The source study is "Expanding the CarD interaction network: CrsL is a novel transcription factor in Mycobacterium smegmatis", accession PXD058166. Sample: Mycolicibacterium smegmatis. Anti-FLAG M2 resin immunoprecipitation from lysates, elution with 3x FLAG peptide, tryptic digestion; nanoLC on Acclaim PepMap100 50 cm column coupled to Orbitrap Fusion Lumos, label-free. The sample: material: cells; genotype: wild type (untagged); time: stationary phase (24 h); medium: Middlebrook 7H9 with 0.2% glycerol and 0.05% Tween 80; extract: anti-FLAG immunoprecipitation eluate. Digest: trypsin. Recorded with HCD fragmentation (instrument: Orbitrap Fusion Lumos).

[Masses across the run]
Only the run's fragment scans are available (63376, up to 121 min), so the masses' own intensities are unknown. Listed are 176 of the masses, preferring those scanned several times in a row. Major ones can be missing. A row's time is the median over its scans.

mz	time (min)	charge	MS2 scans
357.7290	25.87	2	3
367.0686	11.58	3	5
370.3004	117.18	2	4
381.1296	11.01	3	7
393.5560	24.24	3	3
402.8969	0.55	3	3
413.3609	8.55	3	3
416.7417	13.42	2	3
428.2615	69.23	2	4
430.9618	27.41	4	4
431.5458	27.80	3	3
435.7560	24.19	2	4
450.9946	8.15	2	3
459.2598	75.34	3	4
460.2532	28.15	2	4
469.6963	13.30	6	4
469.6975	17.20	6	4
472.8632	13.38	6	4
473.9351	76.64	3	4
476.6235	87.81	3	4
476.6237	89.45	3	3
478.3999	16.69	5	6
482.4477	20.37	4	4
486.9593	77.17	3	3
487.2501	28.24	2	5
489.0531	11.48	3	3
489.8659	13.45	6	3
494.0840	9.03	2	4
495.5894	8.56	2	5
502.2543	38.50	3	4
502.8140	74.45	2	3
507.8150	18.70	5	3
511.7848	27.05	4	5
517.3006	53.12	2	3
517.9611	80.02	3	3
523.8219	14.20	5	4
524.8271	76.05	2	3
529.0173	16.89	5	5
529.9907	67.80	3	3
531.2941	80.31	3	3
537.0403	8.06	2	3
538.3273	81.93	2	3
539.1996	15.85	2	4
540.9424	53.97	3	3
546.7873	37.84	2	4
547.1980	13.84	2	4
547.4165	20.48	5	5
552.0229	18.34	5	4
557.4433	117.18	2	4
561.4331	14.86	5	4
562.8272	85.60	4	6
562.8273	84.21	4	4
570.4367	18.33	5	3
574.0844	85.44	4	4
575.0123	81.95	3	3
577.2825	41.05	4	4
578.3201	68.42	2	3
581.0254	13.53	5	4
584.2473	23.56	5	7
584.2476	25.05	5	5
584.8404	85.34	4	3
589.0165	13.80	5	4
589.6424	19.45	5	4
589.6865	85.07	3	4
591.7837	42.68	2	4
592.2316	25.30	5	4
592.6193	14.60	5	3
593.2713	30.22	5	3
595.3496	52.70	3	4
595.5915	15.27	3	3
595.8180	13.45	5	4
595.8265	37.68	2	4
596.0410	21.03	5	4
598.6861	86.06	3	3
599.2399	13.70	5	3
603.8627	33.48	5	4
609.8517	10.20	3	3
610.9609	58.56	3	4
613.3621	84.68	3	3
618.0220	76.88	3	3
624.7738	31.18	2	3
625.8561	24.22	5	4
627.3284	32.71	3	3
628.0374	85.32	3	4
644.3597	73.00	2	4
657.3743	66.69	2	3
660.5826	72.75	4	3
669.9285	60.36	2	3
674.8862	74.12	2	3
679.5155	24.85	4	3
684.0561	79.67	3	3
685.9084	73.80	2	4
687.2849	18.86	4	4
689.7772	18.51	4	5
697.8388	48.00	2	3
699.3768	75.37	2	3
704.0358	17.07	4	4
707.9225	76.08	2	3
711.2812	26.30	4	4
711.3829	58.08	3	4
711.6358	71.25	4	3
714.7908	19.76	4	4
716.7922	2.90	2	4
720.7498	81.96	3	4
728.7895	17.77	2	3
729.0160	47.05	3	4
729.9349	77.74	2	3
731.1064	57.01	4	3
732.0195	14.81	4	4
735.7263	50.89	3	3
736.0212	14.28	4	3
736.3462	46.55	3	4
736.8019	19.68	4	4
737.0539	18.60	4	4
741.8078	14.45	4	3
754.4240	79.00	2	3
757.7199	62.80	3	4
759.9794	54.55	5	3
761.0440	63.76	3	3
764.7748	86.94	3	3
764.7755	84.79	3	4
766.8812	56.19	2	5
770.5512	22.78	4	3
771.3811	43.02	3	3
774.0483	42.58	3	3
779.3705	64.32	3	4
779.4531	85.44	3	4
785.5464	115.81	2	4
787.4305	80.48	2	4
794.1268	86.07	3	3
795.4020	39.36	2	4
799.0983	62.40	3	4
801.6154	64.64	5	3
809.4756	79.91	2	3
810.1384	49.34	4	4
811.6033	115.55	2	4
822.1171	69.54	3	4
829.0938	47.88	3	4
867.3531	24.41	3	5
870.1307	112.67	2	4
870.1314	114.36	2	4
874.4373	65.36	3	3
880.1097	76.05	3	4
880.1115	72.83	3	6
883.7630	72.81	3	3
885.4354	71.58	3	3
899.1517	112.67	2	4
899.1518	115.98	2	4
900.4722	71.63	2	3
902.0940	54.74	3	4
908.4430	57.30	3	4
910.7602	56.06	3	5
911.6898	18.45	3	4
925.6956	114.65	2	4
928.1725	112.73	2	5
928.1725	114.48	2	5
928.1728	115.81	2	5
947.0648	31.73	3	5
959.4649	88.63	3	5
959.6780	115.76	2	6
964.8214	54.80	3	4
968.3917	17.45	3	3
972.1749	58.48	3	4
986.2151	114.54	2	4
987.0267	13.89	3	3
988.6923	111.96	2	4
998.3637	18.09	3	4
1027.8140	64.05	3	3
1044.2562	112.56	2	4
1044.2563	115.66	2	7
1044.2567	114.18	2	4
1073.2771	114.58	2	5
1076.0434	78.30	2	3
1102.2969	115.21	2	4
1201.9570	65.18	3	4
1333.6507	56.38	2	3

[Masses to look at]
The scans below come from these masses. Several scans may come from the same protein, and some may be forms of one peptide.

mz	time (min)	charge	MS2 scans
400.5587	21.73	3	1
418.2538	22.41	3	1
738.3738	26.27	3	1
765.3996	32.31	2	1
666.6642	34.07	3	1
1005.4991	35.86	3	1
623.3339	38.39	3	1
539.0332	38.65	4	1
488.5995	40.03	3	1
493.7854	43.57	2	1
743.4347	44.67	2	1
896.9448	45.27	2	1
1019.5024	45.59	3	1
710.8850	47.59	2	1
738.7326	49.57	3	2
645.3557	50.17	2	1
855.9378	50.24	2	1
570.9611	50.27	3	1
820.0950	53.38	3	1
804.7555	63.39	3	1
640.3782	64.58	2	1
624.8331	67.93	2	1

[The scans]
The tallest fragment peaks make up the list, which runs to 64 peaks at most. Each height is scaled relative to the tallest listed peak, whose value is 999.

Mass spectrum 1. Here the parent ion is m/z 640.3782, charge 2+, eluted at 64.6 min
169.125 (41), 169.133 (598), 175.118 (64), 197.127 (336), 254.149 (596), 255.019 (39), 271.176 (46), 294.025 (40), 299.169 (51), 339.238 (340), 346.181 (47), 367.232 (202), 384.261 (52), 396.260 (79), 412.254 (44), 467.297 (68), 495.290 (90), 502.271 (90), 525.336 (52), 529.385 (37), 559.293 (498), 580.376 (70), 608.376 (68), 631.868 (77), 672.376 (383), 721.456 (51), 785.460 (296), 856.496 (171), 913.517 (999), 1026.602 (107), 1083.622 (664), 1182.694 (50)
Ion assignments: {"y1": 175.12, "y3": 346.18, "y5": 502.27, "y6": 559.29, "y7": 672.38, "y8": 785.46, "y9": 856.50, "y10": 913.52, "y11": 1026.60, "y12": 1083.62, "y13": 1182.69, "b2": 197.13, "b3": 254.15, "b4": 367.23, "b6": 495.29, "b7": 608.38, "b8": 721.46, "a2": 169.13, "a4": 339.24, "a6": 467.30, "a7": 580.38, "precursor-NH3^2": 631.87, "internal GIGA": 299.17}
Match: PVGIGALIGGVGNR
Confidence in the match: firm, 99%
Runners-up: none

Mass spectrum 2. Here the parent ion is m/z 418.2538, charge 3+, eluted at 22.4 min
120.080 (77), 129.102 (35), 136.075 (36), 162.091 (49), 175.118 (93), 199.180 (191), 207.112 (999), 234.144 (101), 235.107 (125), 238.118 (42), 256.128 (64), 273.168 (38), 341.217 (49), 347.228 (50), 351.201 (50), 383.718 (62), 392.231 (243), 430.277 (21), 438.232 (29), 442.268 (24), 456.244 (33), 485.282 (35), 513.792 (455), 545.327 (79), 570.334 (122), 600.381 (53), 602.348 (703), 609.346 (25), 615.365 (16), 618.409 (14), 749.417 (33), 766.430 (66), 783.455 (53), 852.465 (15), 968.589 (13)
Ion assignments: {"y1": 175.12, "y5": 615.37, "y7": 783.46, "y7^2": 392.23, "y9^2": 485.28, "y10^2": 513.79, "y11^2": 570.33, "y7-NH3": 766.43, "y7-NH3^2": 383.72, "a2": 199.18, "internal PANVAR": 609.35}
Match: LLGSVPANVARR
Confidence in the match: firm, 99%
Runners-up: none
Another precursor seems to contribute: SFGPTISK [z=2] - y2 234.14, b2 235.11, y3 347.23, y5 545.33, y6 602.35, y7 749.42

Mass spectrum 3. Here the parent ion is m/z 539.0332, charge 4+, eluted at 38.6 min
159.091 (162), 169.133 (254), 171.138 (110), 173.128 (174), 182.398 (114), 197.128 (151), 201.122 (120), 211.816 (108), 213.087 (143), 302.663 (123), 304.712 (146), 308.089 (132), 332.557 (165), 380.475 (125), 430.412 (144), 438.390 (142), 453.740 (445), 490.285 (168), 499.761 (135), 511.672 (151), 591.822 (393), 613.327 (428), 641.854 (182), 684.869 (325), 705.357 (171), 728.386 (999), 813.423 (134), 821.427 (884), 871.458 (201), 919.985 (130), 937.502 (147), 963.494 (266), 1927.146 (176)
Ion assignments: {"y6": 705.36, "y8^2": 499.76, "y10^2": 591.82, "y12^2": 684.87, "y13^2": 728.39, "y14^2": 821.43, "y16^3": 613.33, "b2": 201.12, "a2": 173.13, "internal PV-CO": 169.13, "internal PV": 197.13, "internal DP": 213.09, "immonium W": 159.09}
Match: ISDPVWSSVALHRPAEFNK
Confidence in the match: good, 90%
Runners-up: none

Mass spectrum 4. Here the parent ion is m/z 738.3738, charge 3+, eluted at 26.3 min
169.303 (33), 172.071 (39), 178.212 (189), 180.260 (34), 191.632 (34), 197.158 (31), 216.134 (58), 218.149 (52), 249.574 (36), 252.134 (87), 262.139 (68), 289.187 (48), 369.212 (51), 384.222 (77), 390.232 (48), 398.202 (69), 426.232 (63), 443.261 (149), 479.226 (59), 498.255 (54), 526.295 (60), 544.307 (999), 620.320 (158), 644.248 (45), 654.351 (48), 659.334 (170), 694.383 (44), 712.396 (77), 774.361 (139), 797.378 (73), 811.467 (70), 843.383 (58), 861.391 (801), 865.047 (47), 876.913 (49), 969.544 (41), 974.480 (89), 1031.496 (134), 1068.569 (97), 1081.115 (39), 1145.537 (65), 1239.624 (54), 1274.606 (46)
Ion assignments: {"y2": 218.15, "y3": 289.19, "y4": 390.23, "y6": 544.31, "y7": 659.33, "y8": 774.36, "y9": 861.39, "y10": 974.48, "y11": 1031.50, "y12": 1145.54, "b2": 216.13, "b4": 443.26, "b7": 712.40, "b8": 811.47, "b11": 1068.57, "b13": 1239.62, "b13^2": 620.32, "y6-H2O": 526.30, "y9-H2O": 843.38, "y10-NH3^2": 479.23, "y19-H2O^2": 876.91, "b4-NH3": 426.23, "b7-H2O": 694.38, "internal NG": 172.07, "internal PATV": 369.21, "internal PGTAA": 398.20, "internal PATVE": 498.26}
Match: SKNLPATVEGANGLSDDPGTAAK
Confidence in the match: firm, 99%
Runners-up: none

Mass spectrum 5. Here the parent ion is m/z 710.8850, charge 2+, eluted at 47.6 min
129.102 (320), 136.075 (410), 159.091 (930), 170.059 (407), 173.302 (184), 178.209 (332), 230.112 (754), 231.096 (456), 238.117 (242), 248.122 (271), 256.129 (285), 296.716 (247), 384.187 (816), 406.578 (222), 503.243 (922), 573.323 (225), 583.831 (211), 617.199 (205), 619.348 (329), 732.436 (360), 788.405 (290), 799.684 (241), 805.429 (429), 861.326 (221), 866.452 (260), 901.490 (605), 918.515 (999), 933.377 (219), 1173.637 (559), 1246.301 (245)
Ion assignments: {"y2": 248.12, "y5": 503.24, "b7": 805.43, "b8": 918.52, "b11": 1173.64, "y2-H2O": 230.11, "y2-NH3": 231.10, "internal PSA-H2O": 238.12, "internal PSA": 256.13, "internal PSAQ": 384.19, "immonium W": 159.09}
Match: WPATLHVLPSAQT
Confidence in the match: good, 90%
Runners-up: none

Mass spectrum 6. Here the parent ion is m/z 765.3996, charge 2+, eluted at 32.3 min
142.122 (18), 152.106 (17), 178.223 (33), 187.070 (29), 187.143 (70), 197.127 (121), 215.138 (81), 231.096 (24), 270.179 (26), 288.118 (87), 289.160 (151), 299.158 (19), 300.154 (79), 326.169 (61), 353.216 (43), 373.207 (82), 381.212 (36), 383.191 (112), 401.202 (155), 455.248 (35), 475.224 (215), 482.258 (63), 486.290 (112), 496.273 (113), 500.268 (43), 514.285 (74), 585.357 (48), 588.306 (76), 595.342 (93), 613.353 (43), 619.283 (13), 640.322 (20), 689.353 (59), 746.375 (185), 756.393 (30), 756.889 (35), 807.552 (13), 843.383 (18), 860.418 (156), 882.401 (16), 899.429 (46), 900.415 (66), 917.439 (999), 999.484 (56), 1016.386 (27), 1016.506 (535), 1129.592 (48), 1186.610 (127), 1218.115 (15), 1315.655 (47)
Ion assignments: {"y3": 289.16, "y5": 475.22, "y6": 588.31, "y7": 689.35, "y8": 746.38, "y9": 860.42, "y10": 917.44, "y11": 1016.51, "y12": 1129.59, "y13": 1186.61, "y14": 1315.66, "b2": 215.14, "b4": 401.20, "b5": 514.29, "b6": 613.35, "y9-NH3": 843.38, "y10-H2O": 899.43, "y10-NH3": 900.42, "y11-NH3": 999.48, "b2-H2O": 197.13, "b3-H2O": 326.17, "b4-H2O": 383.19, "b5-H2O": 496.27, "b6-H2O": 595.34, "a2": 187.14, "a4": 373.21, "a5": 486.29, "a6": 585.36, "precursor-H2O^2": 756.39, "precursor-NH3^2": 756.89, "internal EG": 187.07, "internal TE": 231.10, "internal GLV": 270.18, "internal TEG": 288.12, "internal EGL": 300.15}
Match: LTEGLVGNGTIGEGGR
Confidence in the match: firm, 99%
Runners-up: none

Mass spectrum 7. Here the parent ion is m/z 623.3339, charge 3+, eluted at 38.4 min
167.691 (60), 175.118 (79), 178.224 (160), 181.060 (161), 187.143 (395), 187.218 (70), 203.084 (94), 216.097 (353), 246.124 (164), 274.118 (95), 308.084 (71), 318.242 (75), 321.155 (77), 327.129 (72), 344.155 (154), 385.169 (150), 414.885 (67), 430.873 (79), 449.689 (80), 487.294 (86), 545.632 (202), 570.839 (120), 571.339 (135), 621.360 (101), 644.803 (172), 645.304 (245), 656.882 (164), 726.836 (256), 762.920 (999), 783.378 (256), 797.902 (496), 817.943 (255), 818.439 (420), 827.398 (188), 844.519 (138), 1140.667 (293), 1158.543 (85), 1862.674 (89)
Ion assignments: {"y7": 844.52, "y10": 1140.67, "y10^2": 570.84, "y11^2": 621.36, "y12^2": 656.88, "y14^2": 762.92, "b2": 216.10, "b3": 344.16, "y15-H2O^2": 817.94, "y15-NH3^2": 818.44, "b3-NH3": 327.13, "internal PDAT": 385.17, "y10^2 13C": 571.34}
Match: SQQPDATPAQIVSRLEK
Confidence in the match: good, 90%
Runners-up: none

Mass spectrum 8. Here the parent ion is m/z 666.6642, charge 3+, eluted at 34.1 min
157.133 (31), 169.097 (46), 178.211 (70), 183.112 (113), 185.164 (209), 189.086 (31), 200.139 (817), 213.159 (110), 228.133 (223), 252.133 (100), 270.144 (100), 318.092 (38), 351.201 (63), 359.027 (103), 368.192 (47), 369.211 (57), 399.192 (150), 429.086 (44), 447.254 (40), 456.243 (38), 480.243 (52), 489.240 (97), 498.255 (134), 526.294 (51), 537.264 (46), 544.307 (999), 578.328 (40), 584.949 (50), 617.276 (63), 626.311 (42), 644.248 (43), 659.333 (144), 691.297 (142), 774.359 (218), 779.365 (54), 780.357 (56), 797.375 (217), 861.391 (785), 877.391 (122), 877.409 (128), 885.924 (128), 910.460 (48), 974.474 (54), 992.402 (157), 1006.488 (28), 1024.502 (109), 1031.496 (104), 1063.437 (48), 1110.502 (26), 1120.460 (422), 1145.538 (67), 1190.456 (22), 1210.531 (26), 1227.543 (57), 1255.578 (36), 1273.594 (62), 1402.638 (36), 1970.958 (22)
Compared with scan 4, this peptide measures about 215.13 Da lighter. Recurring here: that scan's y6, y7, y8, y9, y10, y11 and y12. Shifted by that mass: scan 4's b4 to 228.13 (b2 here), b13 to 1024.50 (b11 here).
Ion assignments: {"y5": 447.25, "y6": 544.31, "y7": 659.33, "y8": 774.36, "y9": 861.39, "y10": 974.47, "y11": 1031.50, "y12": 1145.54, "y14": 1273.59, "y15": 1402.64, "y19^2": 885.92, "b2": 228.13, "b11": 1024.50, "y6-H2O": 526.29, "y14-H2O": 1255.58, "y19-NH3^2": 877.41, "b5-NH3": 480.24, "b6-H2O": 578.33, "b11-H2O": 1006.49, "a2": 200.14, "internal PA": 169.10, "internal PAT-H2O": 252.13, "internal PAT": 270.14, "internal SDD": 318.09, "internal PATV": 369.21, "internal PATVE": 498.26}
Match: NLPATVEGANGLSDDPGTAAK
Confidence in the match: firm, 99%
Runners-up: none
Another precursor seems to contribute: VLGADWSDAENR [z=2] - b2 213.16, b5 456.24, y4 489.24, y6 691.30, y8 992.40, y9 1063.44, y10 1120.46

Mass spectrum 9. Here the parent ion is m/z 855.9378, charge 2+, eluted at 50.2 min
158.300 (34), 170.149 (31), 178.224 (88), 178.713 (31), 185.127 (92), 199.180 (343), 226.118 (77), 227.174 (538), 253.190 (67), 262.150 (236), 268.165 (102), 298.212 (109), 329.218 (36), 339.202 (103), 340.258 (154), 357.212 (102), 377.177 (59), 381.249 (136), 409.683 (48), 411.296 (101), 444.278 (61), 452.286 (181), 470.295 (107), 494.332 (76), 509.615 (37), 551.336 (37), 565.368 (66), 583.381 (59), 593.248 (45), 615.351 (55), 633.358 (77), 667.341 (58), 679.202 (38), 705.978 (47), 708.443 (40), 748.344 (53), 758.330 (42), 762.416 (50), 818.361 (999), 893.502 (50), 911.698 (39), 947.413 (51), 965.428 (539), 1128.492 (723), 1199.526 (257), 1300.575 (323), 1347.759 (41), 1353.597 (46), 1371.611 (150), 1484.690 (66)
Ion assignments: {"y2": 262.15, "y3": 377.18, "y5": 593.25, "y7": 818.36, "y7^2": 409.68, "y8": 965.43, "y9": 1128.49, "y10": 1199.53, "y11": 1300.58, "y12": 1371.61, "y13": 1484.69, "b2": 227.17, "b3": 340.26, "b4": 411.30, "b6": 583.38, "b8": 893.50, "y8-H2O": 947.41, "y12-H2O": 1353.60, "b5-H2O": 494.33, "b6-H2O": 565.37, "a2": 199.18, "internal IA": 185.13, "internal PQ": 226.12, "internal IIA": 298.21, "internal IATA": 357.21}
Match: LIIATAYFPQSEDSR
Confidence in the match: firm, 99%
Runners-up: none

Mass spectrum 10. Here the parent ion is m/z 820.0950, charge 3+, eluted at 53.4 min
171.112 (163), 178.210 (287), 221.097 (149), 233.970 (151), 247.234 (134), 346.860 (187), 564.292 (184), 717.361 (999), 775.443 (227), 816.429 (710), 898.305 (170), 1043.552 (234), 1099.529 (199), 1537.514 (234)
Ion assignments: {"y7": 717.36, "y8": 816.43, "y10": 1043.55, "b2": 171.11}
Match: VAEPLRTALADDYNLVSNNIGGR
Confidence in the match: tentative, 60%
Runners-up: something else [tentative, 40%]

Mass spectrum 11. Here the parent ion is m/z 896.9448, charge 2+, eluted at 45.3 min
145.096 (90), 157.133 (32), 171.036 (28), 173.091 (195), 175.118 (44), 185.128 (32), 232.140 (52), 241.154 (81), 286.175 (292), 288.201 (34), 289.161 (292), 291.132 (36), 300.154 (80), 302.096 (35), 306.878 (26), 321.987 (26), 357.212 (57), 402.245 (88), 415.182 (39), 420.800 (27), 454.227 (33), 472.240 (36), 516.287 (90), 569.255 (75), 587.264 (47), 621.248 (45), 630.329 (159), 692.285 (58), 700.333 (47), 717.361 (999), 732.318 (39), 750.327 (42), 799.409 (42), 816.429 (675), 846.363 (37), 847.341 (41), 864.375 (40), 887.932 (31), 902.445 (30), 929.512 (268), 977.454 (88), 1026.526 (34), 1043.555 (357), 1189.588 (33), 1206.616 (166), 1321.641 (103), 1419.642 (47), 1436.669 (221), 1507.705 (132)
Ion assignments: {"y1": 175.12, "y2": 232.14, "y3": 289.16, "y4": 402.25, "y5": 516.29, "y6": 630.33, "y7": 717.36, "y8": 816.43, "y9": 929.51, "y10": 1043.56, "y11": 1206.62, "y12": 1321.64, "y13": 1436.67, "y14": 1507.71, "b2": 173.09, "b3": 286.18, "b4": 357.21, "b5": 472.24, "b6": 587.26, "b7": 750.33, "b8": 864.38, "b9": 977.45, "y7-NH3": 700.33, "y8-NH3": 799.41, "y10-NH3": 1026.53, "y11-NH3": 1189.59, "y13-NH3": 1419.64, "b5-H2O": 454.23, "b6-H2O": 569.26, "b7-H2O": 732.32, "b8-H2O": 846.36, "b8-NH3": 847.34, "a2": 145.10, "precursor-H2O^2": 887.93, "internal AL-CO": 157.13, "internal AL": 185.13, "internal LAD": 300.15, "internal ADD": 302.10, "internal LADD": 415.18}
Match: TALADDYNLVSNNIGGR
Confidence in the match: firm, 99%
Runners-up: none

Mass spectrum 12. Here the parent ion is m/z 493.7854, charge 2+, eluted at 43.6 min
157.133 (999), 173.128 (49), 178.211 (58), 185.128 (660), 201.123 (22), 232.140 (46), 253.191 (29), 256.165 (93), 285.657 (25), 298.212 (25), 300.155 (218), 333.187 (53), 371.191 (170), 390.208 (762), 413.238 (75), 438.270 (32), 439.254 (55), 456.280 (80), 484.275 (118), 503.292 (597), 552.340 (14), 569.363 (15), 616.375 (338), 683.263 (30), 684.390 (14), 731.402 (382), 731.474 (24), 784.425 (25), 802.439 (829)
Ion assignments: {"y2": 232.14, "y3": 333.19, "y4": 390.21, "y5": 503.29, "y6": 616.38, "y7": 731.40, "y8": 802.44, "b2": 185.13, "b3": 256.17, "b4": 371.19, "b5": 484.28, "y8-H2O": 784.43, "a2": 157.13, "a5": 456.28, "internal LAD": 300.16, "internal LADL": 413.24}
Match: ALADLLGTGR
Confidence in the match: firm, 99%
Runners-up: none

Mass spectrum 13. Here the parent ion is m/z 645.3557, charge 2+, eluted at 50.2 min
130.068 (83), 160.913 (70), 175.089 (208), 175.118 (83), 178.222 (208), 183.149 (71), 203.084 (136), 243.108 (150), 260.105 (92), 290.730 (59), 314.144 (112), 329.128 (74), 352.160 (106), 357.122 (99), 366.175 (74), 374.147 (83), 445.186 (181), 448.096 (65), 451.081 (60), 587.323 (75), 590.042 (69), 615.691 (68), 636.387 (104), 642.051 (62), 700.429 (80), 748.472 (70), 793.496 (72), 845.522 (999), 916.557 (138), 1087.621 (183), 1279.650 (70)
Ion assignments: {"y1": 175.12, "y6": 748.47, "y7": 845.52, "y8": 916.56, "y10": 1087.62, "b2": 203.08, "b3": 260.11, "b4": 374.15, "b5": 445.19, "b4-NH3": 357.12, "a2": 175.09, "internal AGN": 243.11, "internal AGNA": 314.14}
Match: MAGNAPIYAILR
Confidence in the match: firm, 99%
Runners-up: none

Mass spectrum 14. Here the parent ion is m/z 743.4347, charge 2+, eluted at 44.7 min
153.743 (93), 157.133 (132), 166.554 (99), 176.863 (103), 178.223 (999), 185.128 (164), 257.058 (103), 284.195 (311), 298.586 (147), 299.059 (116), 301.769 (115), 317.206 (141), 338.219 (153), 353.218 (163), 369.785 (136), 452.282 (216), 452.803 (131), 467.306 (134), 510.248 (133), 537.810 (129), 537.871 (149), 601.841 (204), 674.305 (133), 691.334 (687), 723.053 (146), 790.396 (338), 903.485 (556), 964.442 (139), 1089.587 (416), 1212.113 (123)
Ion assignments: {"y6": 691.33, "y7": 790.40, "y8": 903.49, "y10": 1089.59, "y11^2": 601.84, "b2": 185.13, "b3": 284.20, "y6-NH3": 674.31, "a2": 157.13}
Match: ALVLSVLVGEDSKR
Confidence in the match: good, 90%
Runners-up: none

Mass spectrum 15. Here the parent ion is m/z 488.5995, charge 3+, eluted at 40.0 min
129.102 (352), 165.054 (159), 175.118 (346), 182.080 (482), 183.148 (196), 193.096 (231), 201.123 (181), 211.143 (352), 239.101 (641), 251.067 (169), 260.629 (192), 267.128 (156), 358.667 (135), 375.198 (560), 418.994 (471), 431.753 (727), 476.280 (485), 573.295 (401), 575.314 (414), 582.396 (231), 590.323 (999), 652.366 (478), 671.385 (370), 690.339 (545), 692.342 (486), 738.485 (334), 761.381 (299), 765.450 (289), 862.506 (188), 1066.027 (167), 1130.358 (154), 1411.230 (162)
Ion assignments: {"y1": 175.12, "y4": 476.28, "y5": 590.32, "b5": 575.31, "b6": 690.34, "b7": 761.38, "y5-NH3": 573.30}
Match: AKLDFDALNSTIR
Confidence in the match: firm, 99%
Runners-up: none

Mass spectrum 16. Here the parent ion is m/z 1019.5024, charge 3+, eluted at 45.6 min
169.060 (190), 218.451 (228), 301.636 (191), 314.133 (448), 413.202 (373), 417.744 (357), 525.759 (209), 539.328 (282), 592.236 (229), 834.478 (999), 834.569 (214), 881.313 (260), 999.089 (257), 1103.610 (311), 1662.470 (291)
Ion assignments: {"y5": 539.33, "y8": 834.48, "y8^2": 417.74, "y11": 1103.61, "b3-H2O": 314.13, "b4-H2O": 413.20}
Match: [Acetyl]-TSTVNPQSAQADSAPSPANSPATPPTPPGLR
Confidence in the match: tentative, 60%
Runners-up: something else [tentative, 40%]

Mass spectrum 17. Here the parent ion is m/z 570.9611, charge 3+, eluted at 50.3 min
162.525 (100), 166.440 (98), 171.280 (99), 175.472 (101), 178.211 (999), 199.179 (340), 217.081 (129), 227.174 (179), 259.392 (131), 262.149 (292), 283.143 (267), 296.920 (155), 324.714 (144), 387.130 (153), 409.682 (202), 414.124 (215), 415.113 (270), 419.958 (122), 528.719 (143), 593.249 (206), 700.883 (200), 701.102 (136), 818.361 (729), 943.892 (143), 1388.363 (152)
The same neutral mass as scan 9, in a different charge state and at about the same time. Shared peaks include scan 9's b2, y2, y5, y7 and y7^2.
Ion assignments: {"y2": 262.15, "y5": 593.25, "y7": 818.36, "y7^2": 409.68, "b2": 227.17, "a2": 199.18}
Match: LIIATAYFPQSEDSR
Confidence in the match: good, 90%
Runners-up: none

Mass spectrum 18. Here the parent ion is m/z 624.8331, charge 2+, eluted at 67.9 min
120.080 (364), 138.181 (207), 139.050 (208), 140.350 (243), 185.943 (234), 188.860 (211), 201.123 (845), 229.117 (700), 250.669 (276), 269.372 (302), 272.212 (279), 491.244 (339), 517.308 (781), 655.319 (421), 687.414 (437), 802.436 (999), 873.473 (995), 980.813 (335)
Ion assignments: {"y5": 517.31, "y7": 687.41, "y8": 802.44, "y9": 873.47, "b2": 229.12, "a2": 201.12, "immonium F": 120.08}
Match: DLFADAVTALGR
Confidence in the match: good, 90%
Runners-up: none

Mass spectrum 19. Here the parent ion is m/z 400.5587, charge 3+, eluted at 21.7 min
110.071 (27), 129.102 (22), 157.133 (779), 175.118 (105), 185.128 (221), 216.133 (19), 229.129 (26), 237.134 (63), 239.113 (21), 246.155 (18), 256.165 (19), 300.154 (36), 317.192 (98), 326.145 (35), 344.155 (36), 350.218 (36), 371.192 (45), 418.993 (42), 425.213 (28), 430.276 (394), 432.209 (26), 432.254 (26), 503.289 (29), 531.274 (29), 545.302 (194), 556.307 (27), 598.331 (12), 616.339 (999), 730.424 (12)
Ion assignments: {"y3": 344.16, "y5": 556.31, "b2": 216.13, "b4": 432.21, "b5": 531.27, "y3-H2O": 326.15, "y4-H2O": 425.21, "b3-NH3": 300.15, "immonium H": 110.07}
Match: SKTDVLIVHTS
Confidence in the match: good, 90%
Runners-up: none
Another precursor seems to contribute: AIADIAAR [z=2] - y1 175.12, b2 185.13, y2 246.16, b3 256.17, y3 317.19, b4 371.19, y4 430.28, y5 545.30, y6 616.34

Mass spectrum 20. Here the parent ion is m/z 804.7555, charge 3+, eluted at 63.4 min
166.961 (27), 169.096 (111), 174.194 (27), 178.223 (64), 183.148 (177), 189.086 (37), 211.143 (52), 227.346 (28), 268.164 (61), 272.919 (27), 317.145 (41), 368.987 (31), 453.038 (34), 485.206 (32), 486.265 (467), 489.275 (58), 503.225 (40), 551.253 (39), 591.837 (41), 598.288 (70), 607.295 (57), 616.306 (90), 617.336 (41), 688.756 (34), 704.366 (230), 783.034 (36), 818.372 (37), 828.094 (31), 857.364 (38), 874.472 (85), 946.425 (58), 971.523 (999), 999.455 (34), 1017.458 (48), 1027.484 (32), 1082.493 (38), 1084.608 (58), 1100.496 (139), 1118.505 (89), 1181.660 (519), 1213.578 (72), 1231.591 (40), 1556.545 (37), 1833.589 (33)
Ion assignments: {"y4": 489.28, "y5": 617.34, "y6": 704.37, "y8": 874.47, "y9": 971.52, "y9^2": 486.27, "y10": 1084.61, "y11": 1181.66, "b2": 189.09, "b4": 317.15, "b5": 503.23, "b6": 616.31, "b8": 818.37, "b10": 946.43, "b11": 1017.46, "b12": 1118.51, "b13": 1231.59, "b11-H2O": 999.46, "b12-H2O": 1100.50, "b13-H2O": 1213.58, "internal PA": 169.10, "internal LP-CO": 183.15, "internal LP": 211.14, "internal PAV": 268.16}
Match: TSGAWLSDGAATLPLPAVSQLNSR
Confidence in the match: firm, 99%
Runners-up: none

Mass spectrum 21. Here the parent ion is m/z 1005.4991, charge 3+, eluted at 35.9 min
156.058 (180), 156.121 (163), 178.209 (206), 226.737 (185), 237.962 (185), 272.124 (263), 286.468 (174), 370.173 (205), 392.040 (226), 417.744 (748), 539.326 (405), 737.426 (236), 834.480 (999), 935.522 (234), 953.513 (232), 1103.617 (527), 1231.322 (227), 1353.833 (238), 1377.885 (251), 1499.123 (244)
Ion assignments: {"y5": 539.33, "y7": 737.43, "y8": 834.48, "y8^2": 417.74, "y9": 935.52, "y11": 1103.62, "b3-H2O": 272.12, "internal SPAN": 370.17}
Match: TSTVNPQSAQADSAPSPANSPATPPTPPGLR
Confidence in the match: tentative, 60%
Runners-up: something else [tentative, 40%]

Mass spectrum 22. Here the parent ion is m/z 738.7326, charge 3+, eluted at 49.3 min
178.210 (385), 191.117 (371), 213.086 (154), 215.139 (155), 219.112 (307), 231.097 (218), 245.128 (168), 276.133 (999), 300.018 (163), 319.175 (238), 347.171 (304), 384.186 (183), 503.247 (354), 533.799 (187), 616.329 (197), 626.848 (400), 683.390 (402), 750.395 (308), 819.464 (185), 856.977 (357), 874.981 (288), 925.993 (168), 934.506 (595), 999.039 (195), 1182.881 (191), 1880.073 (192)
Ion assignments: {"y5": 503.25, "y6": 616.33, "y10^2": 533.80, "y17^2": 934.51, "b2": 219.11, "b3": 276.13, "b4": 347.17, "b14^2": 750.40, "y2-NH3": 231.10, "y17-NH3^2": 925.99, "a2": 191.12, "a4": 319.18, "internal TL": 215.14, "internal PSAQ": 384.19}
Match: AFGAPPPRWPATLHVLPSAQT
Confidence in the match: good, 90%
Runners-up: none

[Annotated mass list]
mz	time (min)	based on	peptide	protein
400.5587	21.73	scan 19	SKTDVLIVHTS	UspA domain protein (I7GAK0)
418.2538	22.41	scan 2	LLGSVPANVARR	UspA domain protein (I7GAK0)
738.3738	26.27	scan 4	SKNLPATVEGANGLSDDPGTAAK	EcsC protein family protein (A0R2B0)
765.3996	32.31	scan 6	LTEGLVGNGTIGEGGR	fabG4
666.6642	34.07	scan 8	NLPATVEGANGLSDDPGTAAK	EcsC protein family protein (A0R2B0)
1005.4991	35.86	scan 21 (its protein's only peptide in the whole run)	TSTVNPQSAQADSAPSPANSPATPPTPPGLR (uncertain)	Xylose transport system permease protein XylH (A0QT44), if the peptide is right (rests on one peptide)
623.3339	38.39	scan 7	SQQPDATPAQIVSRLEK	EcsC protein family protein (A0R2B0)
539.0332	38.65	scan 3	ISDPVWSSVALHRPAEFNK	chdC
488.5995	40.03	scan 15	AKLDFDALNSTIR	chdC
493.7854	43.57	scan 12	ALADLLGTGR	EcsC protein family protein (A0R2B0)
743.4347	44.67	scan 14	ALVLSVLVGEDSKR	EcsC protein family protein (A0R2B0)
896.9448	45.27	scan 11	TALADDYNLVSNNIGGR	fabG4
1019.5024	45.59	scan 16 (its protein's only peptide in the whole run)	[Acetyl]-TSTVNPQSAQADSAPSPANSPATPPTPPGLR (uncertain)	Xylose transport system permease protein XylH (A0QT44), if the peptide is right (rests on one peptide)
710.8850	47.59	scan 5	WPATLHVLPSAQT	EcsC protein family protein (A0R2B0)
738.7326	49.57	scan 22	AFGAPPPRWPATLHVLPSAQT	EcsC protein family protein (A0R2B0)
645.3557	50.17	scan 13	MAGNAPIYAILR	UspA domain protein (I7GAK0)
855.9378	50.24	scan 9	LIIATAYFPQSEDSR	UspA domain protein (I7GAK0)
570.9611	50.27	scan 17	LIIATAYFPQSEDSR	UspA domain protein (I7GAK0)
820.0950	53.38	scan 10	VAEPLRTALADDYNLVSNNIGGR (uncertain)	fabG4, if the peptide is right
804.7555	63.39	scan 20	TSGAWLSDGAATLPLPAVSQLNSR	EcsC protein family protein (A0R2B0)
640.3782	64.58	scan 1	PVGIGALIGGVGNR	EcsC protein family protein (A0R2B0)
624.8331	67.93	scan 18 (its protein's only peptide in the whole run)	DLFADAVTALGR	Virulence factor Mce family protein (A0QNR6) (rests on one peptide)

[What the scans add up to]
- Scans 1, 4, 5, 7, 8, 12, 14, 20 and 22: 9 peptides of EcsC protein family protein (MSMEG_5048, A0R2B0). These scans cover residues 8-30, 56-72, 137-184, 207-220 and 233-253 of its 253 residues.
- Scans 2, 9, 13, 17 and 19: 4 peptides of UspA domain protein (MSMEI_3722, I7GAK0). These scans cover residues 35-49, 61-72 and 125-147 of its 147 residues.
- Scans 3 and 15: 2 peptides of Coproheme decarboxylase (chdC, A0QW25). These scans cover residues 2-14 and 96-114 of its 231 residues.
- Scans 6 and 11: 2 peptides of 3-oxoacyl-acyl-carrier protein reductase FabG4 (fabG4, I7G1P3). These scans cover residues 58-74 and 322-337 of its 450 residues. Scan 10 may belong here too.